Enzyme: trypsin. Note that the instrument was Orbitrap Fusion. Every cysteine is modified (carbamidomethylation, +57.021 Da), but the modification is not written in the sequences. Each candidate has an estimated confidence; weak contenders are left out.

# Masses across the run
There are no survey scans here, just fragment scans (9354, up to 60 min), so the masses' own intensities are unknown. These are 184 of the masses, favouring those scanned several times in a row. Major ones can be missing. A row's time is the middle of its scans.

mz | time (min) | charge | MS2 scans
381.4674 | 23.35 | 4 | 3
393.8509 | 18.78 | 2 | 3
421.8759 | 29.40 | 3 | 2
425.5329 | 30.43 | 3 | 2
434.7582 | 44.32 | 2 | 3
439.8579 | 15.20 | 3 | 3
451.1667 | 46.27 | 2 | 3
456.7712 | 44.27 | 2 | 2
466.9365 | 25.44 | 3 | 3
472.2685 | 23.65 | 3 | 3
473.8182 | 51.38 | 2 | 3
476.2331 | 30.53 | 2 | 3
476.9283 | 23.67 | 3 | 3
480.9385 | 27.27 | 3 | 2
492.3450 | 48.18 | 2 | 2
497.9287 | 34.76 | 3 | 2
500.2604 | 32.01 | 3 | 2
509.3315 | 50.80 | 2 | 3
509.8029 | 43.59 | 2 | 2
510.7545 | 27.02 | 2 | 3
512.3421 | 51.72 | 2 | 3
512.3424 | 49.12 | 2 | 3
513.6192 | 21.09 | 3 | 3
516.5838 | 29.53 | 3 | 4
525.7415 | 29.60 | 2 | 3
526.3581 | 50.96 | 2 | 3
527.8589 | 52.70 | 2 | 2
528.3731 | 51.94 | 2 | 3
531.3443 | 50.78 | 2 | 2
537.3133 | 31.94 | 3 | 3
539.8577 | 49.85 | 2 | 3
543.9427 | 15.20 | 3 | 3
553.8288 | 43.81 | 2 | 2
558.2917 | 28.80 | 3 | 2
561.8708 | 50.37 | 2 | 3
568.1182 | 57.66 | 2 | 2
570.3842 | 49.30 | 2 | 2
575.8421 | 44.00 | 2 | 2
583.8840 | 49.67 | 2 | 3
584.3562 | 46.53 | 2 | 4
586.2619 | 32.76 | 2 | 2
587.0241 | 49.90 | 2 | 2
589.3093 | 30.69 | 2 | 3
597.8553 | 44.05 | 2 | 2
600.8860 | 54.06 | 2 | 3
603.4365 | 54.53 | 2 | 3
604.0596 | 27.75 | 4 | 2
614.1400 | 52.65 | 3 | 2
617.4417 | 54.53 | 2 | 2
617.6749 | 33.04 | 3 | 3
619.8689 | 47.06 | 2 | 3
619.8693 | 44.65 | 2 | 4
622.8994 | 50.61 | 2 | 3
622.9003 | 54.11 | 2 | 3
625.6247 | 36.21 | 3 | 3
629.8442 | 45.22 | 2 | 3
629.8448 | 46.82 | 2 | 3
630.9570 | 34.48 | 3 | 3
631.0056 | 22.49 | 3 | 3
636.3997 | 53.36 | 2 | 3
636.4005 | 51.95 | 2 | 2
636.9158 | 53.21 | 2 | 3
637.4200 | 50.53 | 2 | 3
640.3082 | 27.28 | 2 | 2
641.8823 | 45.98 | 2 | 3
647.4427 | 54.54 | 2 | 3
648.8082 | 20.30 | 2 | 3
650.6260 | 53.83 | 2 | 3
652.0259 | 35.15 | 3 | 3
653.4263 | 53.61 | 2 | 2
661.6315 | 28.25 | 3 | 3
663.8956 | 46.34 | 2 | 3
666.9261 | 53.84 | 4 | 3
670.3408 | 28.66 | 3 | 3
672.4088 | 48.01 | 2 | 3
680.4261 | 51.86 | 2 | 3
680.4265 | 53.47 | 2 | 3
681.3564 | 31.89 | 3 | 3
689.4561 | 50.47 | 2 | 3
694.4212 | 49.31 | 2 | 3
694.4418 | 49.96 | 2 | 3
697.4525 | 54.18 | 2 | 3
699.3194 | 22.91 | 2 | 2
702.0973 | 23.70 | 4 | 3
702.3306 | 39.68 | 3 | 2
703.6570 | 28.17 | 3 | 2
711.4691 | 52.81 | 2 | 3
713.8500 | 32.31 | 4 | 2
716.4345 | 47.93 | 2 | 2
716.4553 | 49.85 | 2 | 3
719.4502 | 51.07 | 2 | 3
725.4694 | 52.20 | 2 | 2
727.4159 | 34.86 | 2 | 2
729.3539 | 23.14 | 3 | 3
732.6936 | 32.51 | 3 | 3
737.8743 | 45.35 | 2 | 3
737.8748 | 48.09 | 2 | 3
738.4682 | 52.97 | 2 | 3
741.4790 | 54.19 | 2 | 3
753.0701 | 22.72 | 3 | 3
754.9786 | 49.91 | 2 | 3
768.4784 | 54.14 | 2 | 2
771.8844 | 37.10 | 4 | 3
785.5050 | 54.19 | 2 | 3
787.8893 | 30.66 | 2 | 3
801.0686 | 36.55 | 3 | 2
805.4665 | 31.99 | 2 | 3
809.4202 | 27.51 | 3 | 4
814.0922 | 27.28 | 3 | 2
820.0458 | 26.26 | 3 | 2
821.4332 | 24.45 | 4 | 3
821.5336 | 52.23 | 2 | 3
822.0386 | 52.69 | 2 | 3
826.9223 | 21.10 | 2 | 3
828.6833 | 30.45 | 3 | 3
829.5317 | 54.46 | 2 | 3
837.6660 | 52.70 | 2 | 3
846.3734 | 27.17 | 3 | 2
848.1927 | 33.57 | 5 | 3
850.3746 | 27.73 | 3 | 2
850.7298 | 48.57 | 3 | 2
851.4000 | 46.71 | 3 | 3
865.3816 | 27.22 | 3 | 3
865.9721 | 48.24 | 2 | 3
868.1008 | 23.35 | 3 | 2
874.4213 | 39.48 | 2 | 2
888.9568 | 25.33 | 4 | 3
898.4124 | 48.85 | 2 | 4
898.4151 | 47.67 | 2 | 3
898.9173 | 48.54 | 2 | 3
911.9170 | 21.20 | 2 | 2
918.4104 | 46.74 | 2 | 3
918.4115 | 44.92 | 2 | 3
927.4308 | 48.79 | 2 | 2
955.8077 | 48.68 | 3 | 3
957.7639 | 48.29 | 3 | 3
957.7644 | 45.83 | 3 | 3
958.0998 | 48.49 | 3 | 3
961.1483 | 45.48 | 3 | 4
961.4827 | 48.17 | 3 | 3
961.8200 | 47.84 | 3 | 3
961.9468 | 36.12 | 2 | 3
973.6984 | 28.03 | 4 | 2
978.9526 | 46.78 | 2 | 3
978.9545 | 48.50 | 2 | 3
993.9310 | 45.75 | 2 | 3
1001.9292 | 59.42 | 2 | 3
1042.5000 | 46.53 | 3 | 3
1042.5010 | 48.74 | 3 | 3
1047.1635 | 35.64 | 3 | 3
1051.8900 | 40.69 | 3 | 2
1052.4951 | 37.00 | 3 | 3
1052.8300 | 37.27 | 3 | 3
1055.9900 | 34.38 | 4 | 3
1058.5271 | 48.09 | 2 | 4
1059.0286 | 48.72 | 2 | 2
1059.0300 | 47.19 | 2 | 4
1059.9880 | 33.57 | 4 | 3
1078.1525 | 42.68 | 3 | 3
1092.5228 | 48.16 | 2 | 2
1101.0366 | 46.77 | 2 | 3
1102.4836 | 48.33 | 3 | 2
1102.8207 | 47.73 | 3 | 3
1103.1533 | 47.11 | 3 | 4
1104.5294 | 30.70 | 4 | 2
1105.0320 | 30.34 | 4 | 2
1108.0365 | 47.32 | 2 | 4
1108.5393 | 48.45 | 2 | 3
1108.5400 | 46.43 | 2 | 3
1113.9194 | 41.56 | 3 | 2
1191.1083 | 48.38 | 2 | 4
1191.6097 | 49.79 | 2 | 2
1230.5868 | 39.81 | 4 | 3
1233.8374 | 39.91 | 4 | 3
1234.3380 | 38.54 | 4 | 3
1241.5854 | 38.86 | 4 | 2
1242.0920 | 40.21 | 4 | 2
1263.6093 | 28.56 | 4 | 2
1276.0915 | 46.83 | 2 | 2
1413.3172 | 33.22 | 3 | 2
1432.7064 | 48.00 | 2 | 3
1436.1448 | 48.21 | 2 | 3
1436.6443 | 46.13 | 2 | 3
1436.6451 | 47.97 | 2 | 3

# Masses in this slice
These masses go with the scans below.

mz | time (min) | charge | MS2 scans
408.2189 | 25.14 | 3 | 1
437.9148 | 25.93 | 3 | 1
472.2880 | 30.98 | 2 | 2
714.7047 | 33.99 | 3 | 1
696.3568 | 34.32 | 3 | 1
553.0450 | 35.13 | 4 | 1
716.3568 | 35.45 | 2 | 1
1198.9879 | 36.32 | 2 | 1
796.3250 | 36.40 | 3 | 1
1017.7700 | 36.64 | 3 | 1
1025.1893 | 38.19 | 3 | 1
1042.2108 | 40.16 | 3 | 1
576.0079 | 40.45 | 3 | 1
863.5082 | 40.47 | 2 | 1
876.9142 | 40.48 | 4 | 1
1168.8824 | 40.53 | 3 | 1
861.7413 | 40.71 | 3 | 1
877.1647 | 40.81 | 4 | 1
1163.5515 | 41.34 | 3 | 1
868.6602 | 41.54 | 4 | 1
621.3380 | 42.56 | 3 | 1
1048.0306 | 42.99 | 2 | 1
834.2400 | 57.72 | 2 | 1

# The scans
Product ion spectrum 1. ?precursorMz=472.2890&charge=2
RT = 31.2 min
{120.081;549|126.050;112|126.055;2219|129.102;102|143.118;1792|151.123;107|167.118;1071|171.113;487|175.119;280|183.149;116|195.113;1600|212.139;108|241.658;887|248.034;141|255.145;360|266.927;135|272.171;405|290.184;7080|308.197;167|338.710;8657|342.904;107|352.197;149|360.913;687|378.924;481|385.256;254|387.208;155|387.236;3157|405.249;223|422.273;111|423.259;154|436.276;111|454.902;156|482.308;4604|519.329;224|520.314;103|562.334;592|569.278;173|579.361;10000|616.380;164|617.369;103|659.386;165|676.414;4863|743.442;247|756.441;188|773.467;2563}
Peptide: AVPPPPLPR
Estimated confidence: 0.99
Peak identities: a2 143.118, int(PP-CO) 167.118, b2 171.113, y1 175.119, int(PP) 195.113, y4(2+) 241.658, y2-NH3 255.145, y2 272.171, y5(2+) 290.184, int(PPL) 308.197, y6(2+) 338.710, y3 385.256, y7(2+) 387.236, int(PPPL) 405.249, y4 482.308, y5-NH3 562.334, y5 579.361, y6-NH3 659.386, y6 676.414, y7-NH3 756.441, y7 773.467

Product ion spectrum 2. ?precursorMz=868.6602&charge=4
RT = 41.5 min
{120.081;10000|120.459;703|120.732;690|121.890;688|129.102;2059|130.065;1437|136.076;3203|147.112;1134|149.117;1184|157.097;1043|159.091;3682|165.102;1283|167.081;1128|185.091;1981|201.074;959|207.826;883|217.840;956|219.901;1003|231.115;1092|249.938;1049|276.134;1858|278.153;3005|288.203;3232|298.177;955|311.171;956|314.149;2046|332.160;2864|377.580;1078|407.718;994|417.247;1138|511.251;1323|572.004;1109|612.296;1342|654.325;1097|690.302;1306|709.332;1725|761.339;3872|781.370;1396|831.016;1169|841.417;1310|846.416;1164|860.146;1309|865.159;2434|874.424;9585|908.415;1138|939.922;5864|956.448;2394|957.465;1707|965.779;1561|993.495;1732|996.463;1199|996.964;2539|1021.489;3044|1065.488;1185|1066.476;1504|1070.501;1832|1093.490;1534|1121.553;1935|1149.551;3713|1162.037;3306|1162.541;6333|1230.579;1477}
Peptide: FRCPEALFQPSFLGMEAN[-17.0265]GIHETTYNSIMK
Estimated confidence: 0.35
Peak identities: immonium F 120.081, y1-H2O 129.102, immonium Y 136.076, y1 147.112, int(PS-CO) 157.097, int(PS-H2O) 167.081, int(PS) 185.091, int(FQ) 276.134, y2 278.153, int(PSF-H2O) 314.149, int(PSF) 332.160, b8(2+) 511.251, y10(2+) 612.296, b5 690.302, b6 761.339, y14(2+) 781.370, b7 874.424, y17(2+) 939.922, y8 957.465, a8 993.495, y18(2+) 996.463, y18(2+)+i 996.964, b8 1021.489, b28(3+) 1065.488, a9 1121.553, b9 1149.551, y21(2+) 1162.037, y21(2+)+i 1162.541

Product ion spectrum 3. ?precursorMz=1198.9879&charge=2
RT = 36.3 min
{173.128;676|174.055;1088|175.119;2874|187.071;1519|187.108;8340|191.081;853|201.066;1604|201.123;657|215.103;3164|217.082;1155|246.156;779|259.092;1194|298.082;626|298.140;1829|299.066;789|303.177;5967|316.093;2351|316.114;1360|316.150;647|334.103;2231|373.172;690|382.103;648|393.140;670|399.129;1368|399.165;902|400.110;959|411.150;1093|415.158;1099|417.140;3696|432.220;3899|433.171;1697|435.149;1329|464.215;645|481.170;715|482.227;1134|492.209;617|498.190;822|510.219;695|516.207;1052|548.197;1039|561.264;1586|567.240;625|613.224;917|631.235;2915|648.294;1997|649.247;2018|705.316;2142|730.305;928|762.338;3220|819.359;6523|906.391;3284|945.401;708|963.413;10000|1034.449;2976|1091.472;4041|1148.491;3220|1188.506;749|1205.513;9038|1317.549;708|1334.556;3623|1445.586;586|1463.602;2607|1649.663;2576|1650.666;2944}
Peptide: DVW[+31.9898]DTVGEEEGGGAGSGGGSEEGAR
Estimated confidence: 0.90
Peak identities: int(TV-CO) 173.128, y1 175.119, int(GE) 187.071, a2 187.108, int(TV) 201.123, b2 215.103, int(DT) 217.082, y2 246.156, int(EE) 259.092, int(DTV-H2O) 298.140, y3 303.177, int(GEE) 316.114, int(DTV) 316.150, int(W[+31.9898]D) 334.103, int(DTVG) 373.172, b3-H2O 415.158, int(W[+31.9898]DT-H2O) 417.140, y4 432.220, b3 433.171, int(W[+31.9898]DT) 435.149, b4 548.197, y5 561.264, b5-H2O 631.235, y6 648.294, b5 649.247, y7 705.316, b6-H2O 730.305, y8 762.338, y9 819.359, y10 906.391, y11-H2O 945.401, y11 963.413, y12 1034.449, y13 1091.472, y14 1148.491, y15 1205.513, y16 1334.556, y17-H2O 1445.586, y17 1463.602, y19 1649.663, y19+i 1650.666

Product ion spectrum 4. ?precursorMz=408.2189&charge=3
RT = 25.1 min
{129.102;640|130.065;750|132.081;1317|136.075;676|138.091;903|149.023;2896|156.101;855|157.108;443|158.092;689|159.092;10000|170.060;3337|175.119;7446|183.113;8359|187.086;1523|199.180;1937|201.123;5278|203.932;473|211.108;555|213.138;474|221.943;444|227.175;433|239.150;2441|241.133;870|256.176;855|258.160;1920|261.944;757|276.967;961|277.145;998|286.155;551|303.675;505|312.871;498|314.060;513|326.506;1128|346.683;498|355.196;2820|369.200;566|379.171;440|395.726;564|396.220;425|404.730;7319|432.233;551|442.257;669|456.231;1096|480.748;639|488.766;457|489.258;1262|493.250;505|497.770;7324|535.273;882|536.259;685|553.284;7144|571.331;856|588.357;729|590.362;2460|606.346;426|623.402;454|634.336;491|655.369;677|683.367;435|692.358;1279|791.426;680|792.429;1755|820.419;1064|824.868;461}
Peptide: EVWVRPSGHR
Estimated confidence: 0.99
Peak identities: y1-H2O 157.108, y1-NH3 158.092, immonium W 159.092, y1 175.119, a2 201.123, b2-H2O 211.108, int(VR) 256.176, int(VW-CO) 258.160, y5(2+) 277.145, int(VW) 286.155, y6-NH3(2+) 346.683, y6(2+) 355.196, y3 369.200, int(PSGH) 379.171, y7-H2O(2+) 395.726, y7-NH3(2+) 396.220, y7(2+) 404.730, int(WVR) 442.257, y4 456.231, y8-H2O(2+) 488.766, y8-NH3(2+) 489.258, y8(2+) 497.770, y5-H2O 535.273, y5-NH3 536.259, y5 553.284, y6-NH3 692.358, y7-NH3 791.426

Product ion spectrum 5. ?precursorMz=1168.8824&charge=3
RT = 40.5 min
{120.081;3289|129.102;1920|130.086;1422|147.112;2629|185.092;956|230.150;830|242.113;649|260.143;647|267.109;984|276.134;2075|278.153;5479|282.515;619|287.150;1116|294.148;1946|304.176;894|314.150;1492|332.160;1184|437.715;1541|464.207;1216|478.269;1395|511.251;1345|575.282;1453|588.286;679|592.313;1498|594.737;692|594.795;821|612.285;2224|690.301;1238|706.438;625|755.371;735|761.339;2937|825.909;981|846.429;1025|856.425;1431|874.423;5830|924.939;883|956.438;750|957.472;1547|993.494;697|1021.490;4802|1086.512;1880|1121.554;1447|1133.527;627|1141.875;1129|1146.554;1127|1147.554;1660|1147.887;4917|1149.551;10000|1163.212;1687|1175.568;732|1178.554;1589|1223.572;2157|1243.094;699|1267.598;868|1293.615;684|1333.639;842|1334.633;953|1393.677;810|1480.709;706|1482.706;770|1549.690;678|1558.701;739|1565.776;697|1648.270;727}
Peptide: FRCPEALFQPSFLGM[+15.9949]EANGIHETTYNSIMK
Estimated confidence: 0.99
Peak identities: immonium F 120.081, y1-H2O 129.102, y1-NH3 130.086, y1 147.112, int(PS) 185.092, y2-H2O 260.143, int(HE) 267.109, int(FQ) 276.134, y2 278.153, b2-NH3 287.150, b2 304.176, int(PSF-H2O) 314.150, int(PSF) 332.160, b7(2+) 437.715, b3 464.207, y4 478.269, b8(2+) 511.251, b9(2+) 575.282, y5 592.313, y10(2+) 612.285, b5 690.301, y6 755.371, b6 761.339, b14(2+) 825.909, a7 846.429, y7 856.425, b7 874.423, y17(2+) 956.438, y8 957.472, a8 993.494, b8 1021.490, y9 1086.512, a9 1121.554, y21-CH4SO(2+) 1146.554, precursor-CH4SO(3+) 1147.554, precursor-CH4SO(3+)+i 1147.887, b9 1149.551, precursor-NH3(3+) 1163.212, y21(2+) 1178.554, y10 1223.572, b11 1333.639, b11+i 1334.633, y12 1393.677, b12 1480.709

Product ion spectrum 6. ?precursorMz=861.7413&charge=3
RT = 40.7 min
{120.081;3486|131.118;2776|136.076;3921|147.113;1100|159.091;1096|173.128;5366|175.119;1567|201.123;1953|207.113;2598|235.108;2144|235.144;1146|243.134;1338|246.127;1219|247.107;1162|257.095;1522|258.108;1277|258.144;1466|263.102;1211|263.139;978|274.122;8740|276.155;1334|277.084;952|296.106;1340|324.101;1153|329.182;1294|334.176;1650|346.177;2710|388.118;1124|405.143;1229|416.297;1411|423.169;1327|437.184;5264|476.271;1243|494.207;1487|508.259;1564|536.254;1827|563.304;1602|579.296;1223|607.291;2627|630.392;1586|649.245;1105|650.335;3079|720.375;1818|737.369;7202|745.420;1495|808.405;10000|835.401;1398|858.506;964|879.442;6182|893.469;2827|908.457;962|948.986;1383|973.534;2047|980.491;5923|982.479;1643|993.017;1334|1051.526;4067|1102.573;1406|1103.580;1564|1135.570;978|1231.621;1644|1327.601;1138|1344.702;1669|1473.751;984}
Peptide: SLQYEDSTWELEEDIDVDKIR
Estimated confidence: 0.99
Peak identities: immonium Y 136.076, immonium W 159.091, a2 173.128, y1 175.119, b2 201.123, b3 329.182, y3 416.297, y5 630.392, y12(2+) 737.369, y6 745.420, y7 858.506, y8 973.534, y9 1102.573, y9+i 1103.580, y10 1231.621, y11 1344.702, y12 1473.751

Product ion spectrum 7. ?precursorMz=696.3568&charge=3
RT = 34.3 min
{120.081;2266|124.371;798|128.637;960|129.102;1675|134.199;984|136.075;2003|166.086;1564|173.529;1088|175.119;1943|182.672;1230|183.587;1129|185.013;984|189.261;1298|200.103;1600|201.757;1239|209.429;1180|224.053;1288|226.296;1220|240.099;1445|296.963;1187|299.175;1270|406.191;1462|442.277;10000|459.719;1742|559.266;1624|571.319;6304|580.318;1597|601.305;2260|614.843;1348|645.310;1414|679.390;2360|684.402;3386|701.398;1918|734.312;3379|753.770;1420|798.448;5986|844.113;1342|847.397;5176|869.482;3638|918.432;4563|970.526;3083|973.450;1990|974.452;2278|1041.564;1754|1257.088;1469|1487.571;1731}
Peptide: KAACDTSLAQATANLEPIGR
Estimated confidence: 0.99
Peak identities: y1 175.119, int(AQ) 200.103, y4 442.277, b9(2+) 459.719, b11(2+) 559.266, y5 571.319, b13(2+) 645.310, y6 684.402, b7 734.312, y7 798.448, b8 847.397, y8 869.482, b9 918.432, y9 970.526, y10 1041.564

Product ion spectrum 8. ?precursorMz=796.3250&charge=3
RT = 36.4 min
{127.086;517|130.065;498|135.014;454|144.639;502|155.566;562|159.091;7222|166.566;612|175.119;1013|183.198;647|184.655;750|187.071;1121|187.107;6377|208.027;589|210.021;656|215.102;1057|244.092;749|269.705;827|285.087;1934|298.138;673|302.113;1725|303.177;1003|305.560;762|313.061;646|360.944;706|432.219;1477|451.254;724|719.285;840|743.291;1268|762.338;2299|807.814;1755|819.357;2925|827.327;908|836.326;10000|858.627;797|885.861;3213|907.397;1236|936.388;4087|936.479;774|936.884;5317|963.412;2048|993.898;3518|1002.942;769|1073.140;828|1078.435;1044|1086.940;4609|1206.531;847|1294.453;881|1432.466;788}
Relative to scan 3, this peptide measures about 10.01 Da lighter. Shared peaks include that scan's b2, y1, y3, y4, y8, y9 and y11.
Peptide: DVWDTVGEEEGGGAGSGGGSEEGAR, carrying a sodium ion in place of a proton (+21.982 Da) at an undetermined site
Estimated confidence: 0.90
Peak identities: immonium W 159.091, y1 175.119, int(GE) 187.071, a2 187.107, b2 215.102, int(EGG) 244.092, int(WD) 302.113, y3 303.177, y4 432.219, y17(2+) 743.291, y8 762.338, y18(2+) 807.814, y9 819.357, y19-H2O(2+) 827.327, y19(2+) 836.326, y20(2+) 885.861, y21(2+) 936.388, y21(2+)+i 936.884, y11 963.412, y22(2+) 993.898, y23(2+) 1086.940

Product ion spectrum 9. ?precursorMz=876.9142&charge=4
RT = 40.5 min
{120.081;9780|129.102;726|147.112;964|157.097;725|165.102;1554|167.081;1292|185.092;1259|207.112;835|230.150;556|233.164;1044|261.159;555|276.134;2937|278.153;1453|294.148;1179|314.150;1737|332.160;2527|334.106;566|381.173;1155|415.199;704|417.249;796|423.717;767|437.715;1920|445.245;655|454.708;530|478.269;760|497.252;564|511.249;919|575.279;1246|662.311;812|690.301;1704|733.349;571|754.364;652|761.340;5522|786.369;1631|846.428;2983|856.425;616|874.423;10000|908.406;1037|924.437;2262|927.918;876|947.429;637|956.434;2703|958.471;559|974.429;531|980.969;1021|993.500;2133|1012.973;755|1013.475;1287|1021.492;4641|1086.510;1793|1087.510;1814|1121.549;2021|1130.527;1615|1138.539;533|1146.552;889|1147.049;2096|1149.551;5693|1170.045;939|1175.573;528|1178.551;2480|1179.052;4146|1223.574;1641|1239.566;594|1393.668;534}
The same neutral mass as scan 5, at another charge and at about the same time. Shared peaks include scan 5's y2, y4, y7, y9, y10, y12, y17(2+) and y21(2+).
Peptide: FRCPEALFQPSFLGM[+15.9949]EANGIHETTYNSIMK
Estimated confidence: 0.99
Peak identities: immonium F 120.081, y1-H2O 129.102, y1 147.112, int(PS-CO) 157.097, int(PS-H2O) 167.081, int(PS) 185.092, int(LF-CO) 233.164, int(LF) 261.159, int(FQ) 276.134, y2 278.153, int(PSF-H2O) 314.150, int(PSF) 332.160, int(GM[+15.9949]E) 334.106, b6(2+) 381.173, b7(2+) 437.715, int(PSFL) 445.245, y4 478.269, b8(2+) 511.249, b9(2+) 575.279, a5 662.311, b5 690.301, a6 733.349, y13(2+) 754.364, b6 761.340, a7 846.428, y7 856.425, b7 874.423, y17-CH4SO(2+) 924.437, y16(2+) 927.918, y17-H2O(2+) 947.429, y17(2+) 956.434, y18-CH4SO(2+) 980.969, a8 993.500, y18(2+) 1012.973, y18(2+)+i 1013.475, b8 1021.492, y9 1086.510, y9+i 1087.510, a9 1121.549, y21-CH4SO(2+) 1146.552, y21-CH4SO(2+)+i 1147.049, b9 1149.551, y21-NH3(2+) 1170.045, y21(2+) 1178.551, y21(2+)+i 1179.052, y10 1223.574, y12 1393.668

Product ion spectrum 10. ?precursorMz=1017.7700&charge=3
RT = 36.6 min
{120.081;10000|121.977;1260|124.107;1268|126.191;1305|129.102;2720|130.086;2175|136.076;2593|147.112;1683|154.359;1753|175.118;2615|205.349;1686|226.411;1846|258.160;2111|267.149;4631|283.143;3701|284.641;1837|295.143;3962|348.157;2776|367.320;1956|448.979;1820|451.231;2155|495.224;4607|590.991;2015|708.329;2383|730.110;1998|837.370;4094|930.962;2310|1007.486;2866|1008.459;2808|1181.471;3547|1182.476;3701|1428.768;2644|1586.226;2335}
Peptide: FFEALGSGDKDSVAEADEGGDDEQEFER isolated at M+2
Estimated confidence: 0.90
Peak identities: immonium F 120.081, y1 175.118, a2 267.149, b2 295.143, int(FEA) 348.157, y3 451.231, b4 495.224, y5 708.329, y6 837.370, y10 1181.471, y10+i 1182.476

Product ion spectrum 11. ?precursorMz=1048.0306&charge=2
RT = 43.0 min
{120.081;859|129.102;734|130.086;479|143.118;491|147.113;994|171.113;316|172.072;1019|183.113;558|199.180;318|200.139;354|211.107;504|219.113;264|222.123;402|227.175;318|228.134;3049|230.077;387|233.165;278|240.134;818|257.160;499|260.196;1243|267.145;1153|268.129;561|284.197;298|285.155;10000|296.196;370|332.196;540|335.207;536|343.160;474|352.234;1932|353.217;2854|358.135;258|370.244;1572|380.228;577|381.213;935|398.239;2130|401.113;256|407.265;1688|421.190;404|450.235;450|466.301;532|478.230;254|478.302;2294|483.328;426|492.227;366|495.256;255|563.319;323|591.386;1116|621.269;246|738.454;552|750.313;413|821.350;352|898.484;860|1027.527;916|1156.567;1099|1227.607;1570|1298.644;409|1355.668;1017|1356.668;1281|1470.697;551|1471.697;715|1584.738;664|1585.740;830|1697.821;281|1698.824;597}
Peptide: LNGILNDGAAEECFLAFLK
Estimated confidence: 0.99
Peak identities: immonium F 120.081, y1-H2O 129.102, y1-NH3 130.086, int(GI-CO) 143.118, y1 147.113, int(GI) 171.113, int(NG) 172.072, int(IL-CO) 199.180, a2 200.139, b2-NH3 211.107, int(AF) 219.113, int(IL) 227.175, b2 228.134, int(ND) 230.077, a3 257.160, y2 260.196, b3-H2O 267.145, b3-NH3 268.129, int(GIL) 284.197, b3 285.155, int(FLA) 332.196, int(LND) 343.160, int(NDGA) 358.135, a4 370.244, b4-H2O 380.228, b4-NH3 381.213, b4 398.239, y3 407.265, int(CFL) 421.190, y4 478.302, int(CFLA) 492.227, y5 591.386, y6 738.454, y7 898.484, y8 1027.527, y9 1156.567, y10 1227.607, y11 1298.644, y12 1355.668, y12+i 1356.668, y13 1470.697, y13+i 1471.697, y14 1584.738, y14+i 1585.740, y15 1697.821

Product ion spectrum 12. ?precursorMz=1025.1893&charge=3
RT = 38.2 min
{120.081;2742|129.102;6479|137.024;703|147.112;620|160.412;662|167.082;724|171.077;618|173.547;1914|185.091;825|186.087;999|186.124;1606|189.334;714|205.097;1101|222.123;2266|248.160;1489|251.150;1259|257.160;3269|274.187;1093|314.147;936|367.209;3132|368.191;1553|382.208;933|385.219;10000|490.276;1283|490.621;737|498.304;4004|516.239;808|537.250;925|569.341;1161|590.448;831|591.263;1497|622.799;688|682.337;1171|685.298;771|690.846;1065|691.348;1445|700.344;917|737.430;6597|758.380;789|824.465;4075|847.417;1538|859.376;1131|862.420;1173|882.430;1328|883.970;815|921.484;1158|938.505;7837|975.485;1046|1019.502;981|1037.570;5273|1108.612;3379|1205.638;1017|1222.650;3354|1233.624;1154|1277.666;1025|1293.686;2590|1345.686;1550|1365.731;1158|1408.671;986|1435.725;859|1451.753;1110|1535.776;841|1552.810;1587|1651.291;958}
Peptide: AGKQPSMFQNATFLTSAANAVNSPAAHLTK
Estimated confidence: 0.99
Peak identities: b3-H2O(2+) 120.081, y1-H2O 129.102, y1 147.112, int(PS-H2O) 167.082, int(PS) 185.091, int(NA) 186.087, int(GK) 186.124, y2 248.160, int(HL) 251.150, b3 257.160, int(QNA) 314.147, b4-H2O 367.209, b4-NH3 368.191, b4 385.219, int(PAAHL) 490.276, y4 498.304, y5 569.341, int(PSMFQ) 591.263, b12-NH3(2+) 622.799, b7-H2O 682.337, b7 700.344, y7 737.430, y8 824.465, b8 847.417, b17-NH3(2+) 882.430, y9-NH3 921.484, y9 938.505, precursor-NH3(3+) 1019.502, y10 1037.570, y11 1108.612, y12-NH3 1205.638, y12 1222.650, y13 1293.686, b13 1408.671, y15 1451.753, y16-NH3 1535.776, y16 1552.810

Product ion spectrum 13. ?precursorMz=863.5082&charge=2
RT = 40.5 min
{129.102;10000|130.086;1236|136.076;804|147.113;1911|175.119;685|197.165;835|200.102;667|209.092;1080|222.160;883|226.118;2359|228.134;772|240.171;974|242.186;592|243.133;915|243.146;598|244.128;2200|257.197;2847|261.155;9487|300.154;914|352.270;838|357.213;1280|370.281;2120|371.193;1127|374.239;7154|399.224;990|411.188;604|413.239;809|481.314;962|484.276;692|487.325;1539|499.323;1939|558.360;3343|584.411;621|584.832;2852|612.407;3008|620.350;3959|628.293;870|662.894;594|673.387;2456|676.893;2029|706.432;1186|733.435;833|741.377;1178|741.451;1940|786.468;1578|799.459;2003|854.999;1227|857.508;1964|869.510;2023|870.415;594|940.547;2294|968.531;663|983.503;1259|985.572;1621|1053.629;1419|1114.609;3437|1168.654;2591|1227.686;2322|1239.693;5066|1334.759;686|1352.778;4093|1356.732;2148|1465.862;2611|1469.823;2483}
Peptide: KKLEIEQALDAILNK
Estimated confidence: 0.99
Peak identities: y1-H2O 129.102, y1-NH3 130.086, y1 147.113, int(QA) 200.102, int(LN) 228.134, b2-NH3 240.171, int(KL) 242.186, int(LE) 243.133, y2-H2O 243.146, y2-NH3 244.128, b2 257.197, y2 261.155, int(ALD) 300.154, b3-H2O 352.270, y3-NH3 357.213, b3 370.281, int(IEQ) 371.193, y3 374.239, int(LDAI) 413.239, b4-H2O 481.314, y4 487.325, b4 499.323, y5 558.360, a5 584.411, b10(2+) 584.832, b5 612.407, b11(2+) 620.350, y6 673.387, b12(2+) 676.893, b13(2+) 733.435, b6 741.451, y7 786.468, y14(2+) 799.459, precursor-NH3(2+) 854.999, y8 857.508, b7 869.510, b8 940.547, y9-NH3 968.531, y9 985.572, b9 1053.629, y10 1114.609, b10 1168.654, y11 1227.686, b11 1239.693, b12-H2O 1334.759, b12 1352.778, y12 1356.732, b13 1465.862, y13 1469.823

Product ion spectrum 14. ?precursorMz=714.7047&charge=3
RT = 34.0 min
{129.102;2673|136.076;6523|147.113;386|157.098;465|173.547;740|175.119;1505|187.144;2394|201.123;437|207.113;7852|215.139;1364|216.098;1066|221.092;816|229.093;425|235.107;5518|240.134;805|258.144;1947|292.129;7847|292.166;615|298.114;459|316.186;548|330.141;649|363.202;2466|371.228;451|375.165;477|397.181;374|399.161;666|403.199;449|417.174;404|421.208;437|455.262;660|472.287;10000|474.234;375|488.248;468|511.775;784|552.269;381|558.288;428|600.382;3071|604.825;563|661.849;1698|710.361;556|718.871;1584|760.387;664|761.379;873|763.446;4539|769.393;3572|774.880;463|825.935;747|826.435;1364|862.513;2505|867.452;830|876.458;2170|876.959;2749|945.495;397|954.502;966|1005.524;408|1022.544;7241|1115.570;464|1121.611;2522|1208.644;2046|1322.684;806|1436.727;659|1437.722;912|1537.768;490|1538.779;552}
Peptide: AYGVTLTNNSVCVYKPTVR
Estimated confidence: 0.99
Peak identities: int(GV-CO) 129.102, immonium Y 136.076, int(GV) 157.098, y1 175.119, int(TL-CO) 187.144, int(VT) 201.123, a2 207.113, int(TL) 215.139, int(TN) 216.098, int(YG) 221.092, int(NN) 229.093, b2 235.107, int(GVT-H2O) 240.134, int(GVT) 258.144, b3 292.129, int(YK) 292.166, int(TLT) 316.186, int(TNN) 330.141, int(GVTL) 371.228, int(TNNS) 417.174, int(YGVT) 421.208, y4-NH3 455.262, y4 472.287, b5-H2O 474.234, y8(2+) 511.775, y5 600.382, y10(2+) 604.825, y11(2+) 661.849, y12-NH3(2+) 710.361, y12(2+) 718.871, y13-H2O(2+) 760.387, y6 763.446, y13(2+) 769.393, y14(2+) 825.935, y14(2+)+i 826.435, y7 862.513, y15-H2O(2+) 867.452, y15(2+) 876.458, y15(2+)+i 876.959, y17-H2O(2+) 945.495, y17(2+) 954.502, y8-NH3 1005.524, y8 1022.544, y9 1121.611, y10 1208.644, y11 1322.684, y12 1436.727, y12+i 1437.722, y13 1537.768, y13+i 1538.779

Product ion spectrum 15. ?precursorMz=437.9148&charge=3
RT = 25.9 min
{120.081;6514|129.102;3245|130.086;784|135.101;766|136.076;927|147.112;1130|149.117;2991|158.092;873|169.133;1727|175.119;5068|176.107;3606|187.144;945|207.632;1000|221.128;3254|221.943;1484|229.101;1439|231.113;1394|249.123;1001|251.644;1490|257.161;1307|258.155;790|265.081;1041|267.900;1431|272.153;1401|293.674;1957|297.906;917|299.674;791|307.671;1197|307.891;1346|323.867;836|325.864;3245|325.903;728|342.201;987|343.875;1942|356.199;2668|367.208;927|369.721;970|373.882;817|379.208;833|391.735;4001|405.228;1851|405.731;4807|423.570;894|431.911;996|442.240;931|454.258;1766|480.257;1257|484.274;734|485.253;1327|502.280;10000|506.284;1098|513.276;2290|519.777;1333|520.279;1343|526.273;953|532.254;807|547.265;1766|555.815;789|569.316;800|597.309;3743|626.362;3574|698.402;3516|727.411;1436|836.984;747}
Peptide: RRETAPVPMVR
Estimated confidence: 0.99
Peak identities: y1-NH3 158.092, y1 175.119, y4(2+) 251.644, y2-NH3 257.161, b4(2+) 272.153, b5(2+) 307.671, b6(2+) 356.199, y3 405.228, b7(2+) 405.731, precursor-H2O(3+) 431.911, b8(2+) 454.258, y4-NH3 485.253, y4 502.280, b9(2+) 519.777, b9(2+)+i 520.279, b4-NH3 526.273, b10(2+) 569.316, b5-NH3 597.309, y6 698.402

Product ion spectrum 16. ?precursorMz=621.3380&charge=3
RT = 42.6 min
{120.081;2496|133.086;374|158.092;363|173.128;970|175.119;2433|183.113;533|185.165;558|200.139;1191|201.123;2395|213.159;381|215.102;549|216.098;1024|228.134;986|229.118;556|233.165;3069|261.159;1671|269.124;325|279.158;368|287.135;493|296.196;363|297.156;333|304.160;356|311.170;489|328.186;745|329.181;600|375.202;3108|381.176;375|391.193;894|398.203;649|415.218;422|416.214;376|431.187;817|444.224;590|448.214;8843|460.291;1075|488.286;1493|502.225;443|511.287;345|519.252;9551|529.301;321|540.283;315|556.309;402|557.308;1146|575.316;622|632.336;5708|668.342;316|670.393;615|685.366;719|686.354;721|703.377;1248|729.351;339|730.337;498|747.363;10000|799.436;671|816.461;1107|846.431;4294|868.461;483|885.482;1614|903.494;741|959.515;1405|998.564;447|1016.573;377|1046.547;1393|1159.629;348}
Peptide: FLNISQLSLVDLAGSER
Estimated confidence: 0.99
Peak identities: immonium F 120.081, y1-NH3 158.092, int(IS-CO) 173.128, y1 175.119, int(IS-H2O) 183.113, int(LV-CO) 185.165, int(LN-CO) 200.139, int(IS) 201.123, int(LV) 213.159, int(VD) 215.102, y4-NH3(2+) 216.098, int(LN) 228.134, int(DL) 229.118, a2 233.165, b2 261.159, y2-NH3 287.135, y2 304.160, int(ISQ-H2O) 311.170, int(LVD) 328.186, int(ISQ) 329.181, b3 375.202, y3 391.193, int(SLVD) 415.218, int(SQLS) 416.214, y4-NH3 431.187, y4 448.214, a4 460.291, b4 488.286, y5-NH3 502.225, y5 519.252, b5-H2O 557.308, b5 575.316, y6 632.336, b6-H2O 685.366, b6-NH3 686.354, b6 703.377, y7-H2O 729.351, y7-NH3 730.337, y7 747.363, b7-NH3 799.436, b7 816.461, y8 846.431, b8-H2O 885.482, b8 903.494, y9 959.515, b9-H2O 998.564, b9 1016.573, y10 1046.547, y11 1159.629

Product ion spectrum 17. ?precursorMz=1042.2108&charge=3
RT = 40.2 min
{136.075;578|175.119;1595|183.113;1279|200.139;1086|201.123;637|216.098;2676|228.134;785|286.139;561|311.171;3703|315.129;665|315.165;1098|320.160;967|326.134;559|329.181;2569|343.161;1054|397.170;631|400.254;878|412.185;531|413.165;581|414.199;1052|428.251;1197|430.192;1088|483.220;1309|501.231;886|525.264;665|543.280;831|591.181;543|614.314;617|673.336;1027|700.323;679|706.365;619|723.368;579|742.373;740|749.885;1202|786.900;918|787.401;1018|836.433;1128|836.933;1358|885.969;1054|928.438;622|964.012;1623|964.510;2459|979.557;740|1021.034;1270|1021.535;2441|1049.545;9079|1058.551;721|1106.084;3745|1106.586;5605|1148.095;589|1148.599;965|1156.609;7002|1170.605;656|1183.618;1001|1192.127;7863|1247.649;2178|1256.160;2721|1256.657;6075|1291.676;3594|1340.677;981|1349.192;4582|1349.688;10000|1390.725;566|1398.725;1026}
Peptide: ISQVDAQATLGNGVVVQVTGELSNGGAPMRR
Estimated confidence: 0.99
Peak identities: y1 175.119, b2-H2O 183.113, int(QV-CO) 200.139, b2 201.123, int(SQ) 216.098, int(QV) 228.134, int(VDA) 286.139, b3-H2O 311.171, int(DAQ) 315.129, int(SQV) 315.165, b3 329.181, int(QVD) 343.161, a4 400.254, int(QVDA) 414.199, b4 428.251, int(SQVD) 430.192, b5-H2O 525.264, b5 543.280, b6 614.314, y13(2+) 673.336, b7 742.373, y15(2+) 786.900, y15(2+)+i 787.401, y16(2+) 836.433, y16(2+)+i 836.933, y17(2+) 885.969, y9-NH3 928.438, y19(2+) 964.012, y19(2+)+i 964.510, y20(2+) 1021.034, y20(2+)+i 1021.535, y21(2+) 1049.545, y10 1058.551, y22(2+) 1106.084, y22(2+)+i 1106.586, y23-NH3(2+) 1148.095, y23-NH3(2+)+i 1148.599, y23(2+) 1156.609, y24-NH3(2+) 1183.618, y24(2+) 1192.127, y25-NH3(2+) 1247.649, y25(2+) 1256.160, y25(2+)+i 1256.657, y26(2+) 1291.676, y27-NH3(2+) 1340.677, y27(2+) 1349.192, y27(2+)+i 1349.688, y28(2+) 1398.725

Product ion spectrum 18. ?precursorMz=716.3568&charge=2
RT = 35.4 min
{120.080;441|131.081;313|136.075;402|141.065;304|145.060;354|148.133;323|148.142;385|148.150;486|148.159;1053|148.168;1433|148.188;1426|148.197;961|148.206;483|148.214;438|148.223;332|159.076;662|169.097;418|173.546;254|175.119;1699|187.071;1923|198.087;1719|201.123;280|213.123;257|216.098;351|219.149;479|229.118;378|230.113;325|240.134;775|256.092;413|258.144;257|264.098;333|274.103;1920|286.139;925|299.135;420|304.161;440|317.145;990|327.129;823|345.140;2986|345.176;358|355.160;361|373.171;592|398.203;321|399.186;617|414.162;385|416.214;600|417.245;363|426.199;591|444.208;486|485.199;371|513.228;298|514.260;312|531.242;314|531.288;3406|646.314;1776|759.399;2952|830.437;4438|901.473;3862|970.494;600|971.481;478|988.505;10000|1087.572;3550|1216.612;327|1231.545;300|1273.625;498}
Peptide: ASGEVSAALDNLER
Estimated confidence: 0.99
Peak identities: a2 131.081, b2-H2O 141.065, int(SG) 145.060, b2 159.076, y1 175.119, int(GE) 187.071, b3-H2O 198.087, int(EV-CO) 201.123, b3 216.098, int(EV) 229.118, int(SAA) 230.113, int(VSA-H2O) 240.134, int(SGE-H2O) 256.092, int(VSA) 258.144, int(SGE) 274.103, int(GEV) 286.139, y2 304.161, a4 317.145, b4-H2O 327.129, b4 345.140, int(SGEV) 373.171, a5 416.214, y3 417.245, b5-H2O 426.199, b5 444.208, b6-H2O 513.228, y4-NH3 514.260, b6 531.242, y4 531.288, y5 646.314, y6 759.399, y7 830.437, y8 901.473, y9-H2O 970.494, y9-NH3 971.481, y9 988.505, y10 1087.572, y11 1216.612

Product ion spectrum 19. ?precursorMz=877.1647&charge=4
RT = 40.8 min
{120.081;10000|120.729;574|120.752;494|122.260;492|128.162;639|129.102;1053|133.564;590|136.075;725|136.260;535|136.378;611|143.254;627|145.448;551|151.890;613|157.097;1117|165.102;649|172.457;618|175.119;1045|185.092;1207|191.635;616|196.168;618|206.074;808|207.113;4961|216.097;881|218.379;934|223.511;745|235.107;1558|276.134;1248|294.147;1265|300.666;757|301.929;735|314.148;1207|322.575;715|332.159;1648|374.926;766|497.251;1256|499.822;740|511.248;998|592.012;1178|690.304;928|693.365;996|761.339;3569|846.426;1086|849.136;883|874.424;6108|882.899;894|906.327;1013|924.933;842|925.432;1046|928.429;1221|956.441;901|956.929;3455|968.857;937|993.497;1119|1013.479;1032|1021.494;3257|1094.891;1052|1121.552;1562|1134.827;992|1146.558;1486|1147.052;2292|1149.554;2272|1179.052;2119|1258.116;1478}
Peptide: FRCPEALFQPSFLGMEAN[+0.9840]GIHETTYNSIM[+15.9949]K
Estimated confidence: 0.45
Lower-ranked matches: FRCPEALFQPSFLGMEANGIHETTYNSIM[+15.9949]K isolated at M+1 (confidence 0.20); FRCPEALFQPSFLGMEANGIHETTYN[+0.9840]SIM[+15.9949]K (confidence 0.20)
Peak identities, taking the likeliest candidate: immonium F 120.081, y1-H2O 129.102, immonium Y 136.075, int(PS-CO) 157.097, int(PS) 185.092, int(SF-CO) 207.113, int(SF) 235.107, int(FQ) 276.134, y2 294.147, int(PSF-H2O) 314.148, int(PSF) 332.159, b8(2+) 511.248, b5 690.304, b6 761.339, a7 846.426, b7 874.424, b15-NH3(2+) 882.899, y17-CH4SO(2+) 924.933, y17-CH4SO(2+)+i 925.432, y16(2+) 928.429, y8-NH3 956.441, y17(2+) 956.929, a8 993.497, y18(2+) 1013.479, b8 1021.494, a9 1121.552, y21-CH4SO(2+) 1147.052, b9 1149.554, y21(2+) 1179.052

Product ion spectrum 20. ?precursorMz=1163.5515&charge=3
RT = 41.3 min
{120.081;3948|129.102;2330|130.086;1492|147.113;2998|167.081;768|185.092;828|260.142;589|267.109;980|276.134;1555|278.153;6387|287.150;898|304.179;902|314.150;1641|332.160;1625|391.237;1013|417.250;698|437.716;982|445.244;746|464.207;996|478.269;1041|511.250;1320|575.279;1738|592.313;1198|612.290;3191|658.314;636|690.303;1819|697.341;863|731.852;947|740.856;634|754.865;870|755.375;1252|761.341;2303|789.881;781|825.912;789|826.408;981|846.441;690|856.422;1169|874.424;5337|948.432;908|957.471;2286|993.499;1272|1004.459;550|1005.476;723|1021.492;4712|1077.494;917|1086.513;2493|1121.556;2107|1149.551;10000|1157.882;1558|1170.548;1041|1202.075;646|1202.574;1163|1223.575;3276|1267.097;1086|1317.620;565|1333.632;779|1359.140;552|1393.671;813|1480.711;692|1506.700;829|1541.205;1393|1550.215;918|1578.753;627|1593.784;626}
Compared with scan 5, the neutral mass is about 15.99 Da lighter. Recurring here: scan 5's y5, y6, y7, y8, y9, y10, y10(2+) and y12. Moved by the same mass, divided by the ion's charge: scan 5's y17(2+) to 948.432, y21(2+) to 1170.548.
Peptide: FRCPEALFQPSFLGMEANGIHETTYNSIMK
Estimated confidence: 0.99
Peak identities: immonium F 120.081, y1-H2O 129.102, y1-NH3 130.086, y1 147.113, int(PS-H2O) 167.081, int(PS) 185.092, y2-H2O 260.142, int(HE) 267.109, int(FQ) 276.134, y2 278.153, b2-NH3 287.150, b2 304.179, int(PSF-H2O) 314.150, int(PSF) 332.160, y3 391.237, b7(2+) 437.716, int(PSFL) 445.244, b3 464.207, y4 478.269, b8(2+) 511.250, b9(2+) 575.279, y5 592.313, y10(2+) 612.290, b11-H2O(2+) 658.314, b5 690.303, y12(2+) 697.341, b12-H2O(2+) 731.852, b12(2+) 740.856, y6 755.375, b6 761.341, y14(2+) 789.881, b14(2+) 825.912, b14(2+)+i 826.408, y7 856.422, b7 874.424, y17(2+) 948.432, y8 957.471, a8 993.499, b8-NH3 1004.459, b8 1021.492, y9 1086.513, a9 1121.556, b9 1149.551, precursor-NH3(3+) 1157.882, y21(2+) 1170.548, b21(2+) 1202.075, b21(2+)+i 1202.574, y10 1223.575, b11 1333.632, b24-NH3(2+) 1359.140, y12 1393.671, b12 1480.711, b27-NH3(2+) 1541.205, y14 1578.753, b13 1593.784

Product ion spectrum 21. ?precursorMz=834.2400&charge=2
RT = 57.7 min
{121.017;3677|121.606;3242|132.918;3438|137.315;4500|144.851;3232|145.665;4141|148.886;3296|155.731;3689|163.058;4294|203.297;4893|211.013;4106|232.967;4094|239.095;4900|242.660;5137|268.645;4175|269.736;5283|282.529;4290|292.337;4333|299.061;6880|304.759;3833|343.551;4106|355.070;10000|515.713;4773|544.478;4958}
Peptide: not identified

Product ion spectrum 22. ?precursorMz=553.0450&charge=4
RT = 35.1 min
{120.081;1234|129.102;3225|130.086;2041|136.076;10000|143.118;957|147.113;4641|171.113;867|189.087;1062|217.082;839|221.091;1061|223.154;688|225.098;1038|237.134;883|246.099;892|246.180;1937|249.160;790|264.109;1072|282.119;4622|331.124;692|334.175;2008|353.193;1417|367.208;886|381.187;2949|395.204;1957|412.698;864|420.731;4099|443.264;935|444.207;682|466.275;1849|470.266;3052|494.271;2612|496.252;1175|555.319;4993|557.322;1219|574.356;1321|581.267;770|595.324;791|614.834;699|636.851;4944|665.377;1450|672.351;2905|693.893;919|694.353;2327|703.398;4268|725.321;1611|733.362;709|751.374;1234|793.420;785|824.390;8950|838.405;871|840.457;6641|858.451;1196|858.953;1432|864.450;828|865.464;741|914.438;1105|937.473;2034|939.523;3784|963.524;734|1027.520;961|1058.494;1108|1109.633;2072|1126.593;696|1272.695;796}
Peptide: VGSHITGGDLYGIVHENTLVK
Estimated confidence: 0.99
Peak identities: a2 129.102, y1-NH3 130.086, immonium Y 136.076, int(GI-CO) 143.118, y1 147.113, int(GI) 171.113, int(YG) 221.091, int(SH) 225.098, int(VH) 237.134, y2 246.180, int(GSH-H2O) 264.109, int(GSH) 282.119, int(TGGD) 331.124, int(LYG) 334.175, a4 353.193, b4 381.187, int(GSHI) 395.204, b9(2+) 412.698, y7(2+) 420.731, a5 466.275, y8(2+) 470.266, b5 494.271, y10(2+) 555.319, y5 574.356, b6 595.324, y11(2+) 636.851, y6 703.398, b9 824.390, y7 840.457, y16(2+) 858.451, y16(2+)+i 858.953, b10 937.473, y8 939.523, y10 1109.633, y11 1272.695

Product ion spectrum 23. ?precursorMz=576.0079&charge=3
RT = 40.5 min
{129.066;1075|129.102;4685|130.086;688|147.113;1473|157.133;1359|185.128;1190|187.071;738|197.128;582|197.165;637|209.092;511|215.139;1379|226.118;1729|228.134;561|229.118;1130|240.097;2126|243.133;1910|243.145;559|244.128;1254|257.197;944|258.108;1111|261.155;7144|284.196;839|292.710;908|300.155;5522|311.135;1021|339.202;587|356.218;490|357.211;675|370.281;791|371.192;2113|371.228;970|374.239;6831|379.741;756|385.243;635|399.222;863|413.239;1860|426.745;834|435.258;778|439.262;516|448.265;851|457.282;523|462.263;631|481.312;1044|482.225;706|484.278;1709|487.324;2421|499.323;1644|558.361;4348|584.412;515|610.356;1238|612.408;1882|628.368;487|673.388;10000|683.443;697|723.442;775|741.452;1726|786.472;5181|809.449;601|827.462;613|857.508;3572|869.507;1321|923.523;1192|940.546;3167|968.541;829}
Same neutral mass as scan 13, in a different charge state and at about the same time. Recurring here: scan 13's y1, y2, y3, y4, y5, y6, y7 and y8.
Peptide: KKLEIEQALDAILNK
Estimated confidence: 0.99
Peak identities: b2(2+) 129.102, y1-NH3 130.086, y1 147.113, int(AL-CO) 157.133, int(AL) 185.128, int(DA) 187.071, int(LE-CO) 215.139, int(LN) 228.134, int(LD) 229.118, int(EQ-H2O) 240.097, int(LE) 243.133, y2-H2O 243.145, y2-NH3 244.128, b2 257.197, int(EQ) 258.108, y2 261.155, int(ALD) 300.155, int(LEI) 356.218, y3-NH3 357.211, b3 370.281, int(IEQ) 371.192, b6(2+) 371.228, y3 374.239, int(LDAI) 413.239, b7-NH3(2+) 426.745, b7(2+) 435.258, b8-NH3(2+) 462.263, b4-H2O 481.312, y9-H2O(2+) 484.278, y4 487.324, b4 499.323, y5 558.361, a5 584.412, b5 612.408, y6 673.388, b6-H2O 723.442, b6 741.452, y7 786.472, y8 857.508, b7 869.507, b8-NH3 923.523, b8 940.546, y9-NH3 968.541

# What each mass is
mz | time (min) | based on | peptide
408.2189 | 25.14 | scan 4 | EVWVRPSGHR
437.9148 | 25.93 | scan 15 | RRETAPVPMVR
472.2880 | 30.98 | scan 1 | AVPPPPLPR
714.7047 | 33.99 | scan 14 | AYGVTLTNNSVCVYKPTVR
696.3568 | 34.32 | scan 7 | KAACDTSLAQATANLEPIGR
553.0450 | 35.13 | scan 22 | VGSHITGGDLYGIVHENTLVK
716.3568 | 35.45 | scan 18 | ASGEVSAALDNLER
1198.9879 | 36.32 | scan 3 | DVW[+31.9898]DTVGEEEGGGAGSGGGSEEGAR
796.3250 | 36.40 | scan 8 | DVWDTVGEEEGGGAGSGGGSEEGAR, carrying a sodium ion in place of a proton (+21.982 Da) at an undetermined site
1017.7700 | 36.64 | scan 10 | FFEALGSGDKDSVAEADEGGDDEQEFER isolated at M+2
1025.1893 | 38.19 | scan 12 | AGKQPSMFQNATFLTSAANAVNSPAAHLTK
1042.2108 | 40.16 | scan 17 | ISQVDAQATLGNGVVVQVTGELSNGGAPMRR
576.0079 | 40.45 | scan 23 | KKLEIEQALDAILNK
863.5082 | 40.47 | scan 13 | KKLEIEQALDAILNK
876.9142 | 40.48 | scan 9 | FRCPEALFQPSFLGM[+15.9949]EANGIHETTYNSIMK
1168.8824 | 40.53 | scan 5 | FRCPEALFQPSFLGM[+15.9949]EANGIHETTYNSIMK
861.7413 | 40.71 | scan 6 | SLQYEDSTWELEEDIDVDKIR
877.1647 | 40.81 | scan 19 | FRCPEALFQPSFLGMEAN[+0.9840]GIHETTYNSIM[+15.9949]K (uncertain)
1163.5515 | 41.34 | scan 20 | FRCPEALFQPSFLGMEANGIHETTYNSIMK
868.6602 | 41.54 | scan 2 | FRCPEALFQPSFLGMEAN[-17.0265]GIHETTYNSIMK (only a guess)
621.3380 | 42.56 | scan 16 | FLNISQLSLVDLAGSER
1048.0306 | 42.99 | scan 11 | LNGILNDGAAEECFLAFLK
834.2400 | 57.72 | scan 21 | unknown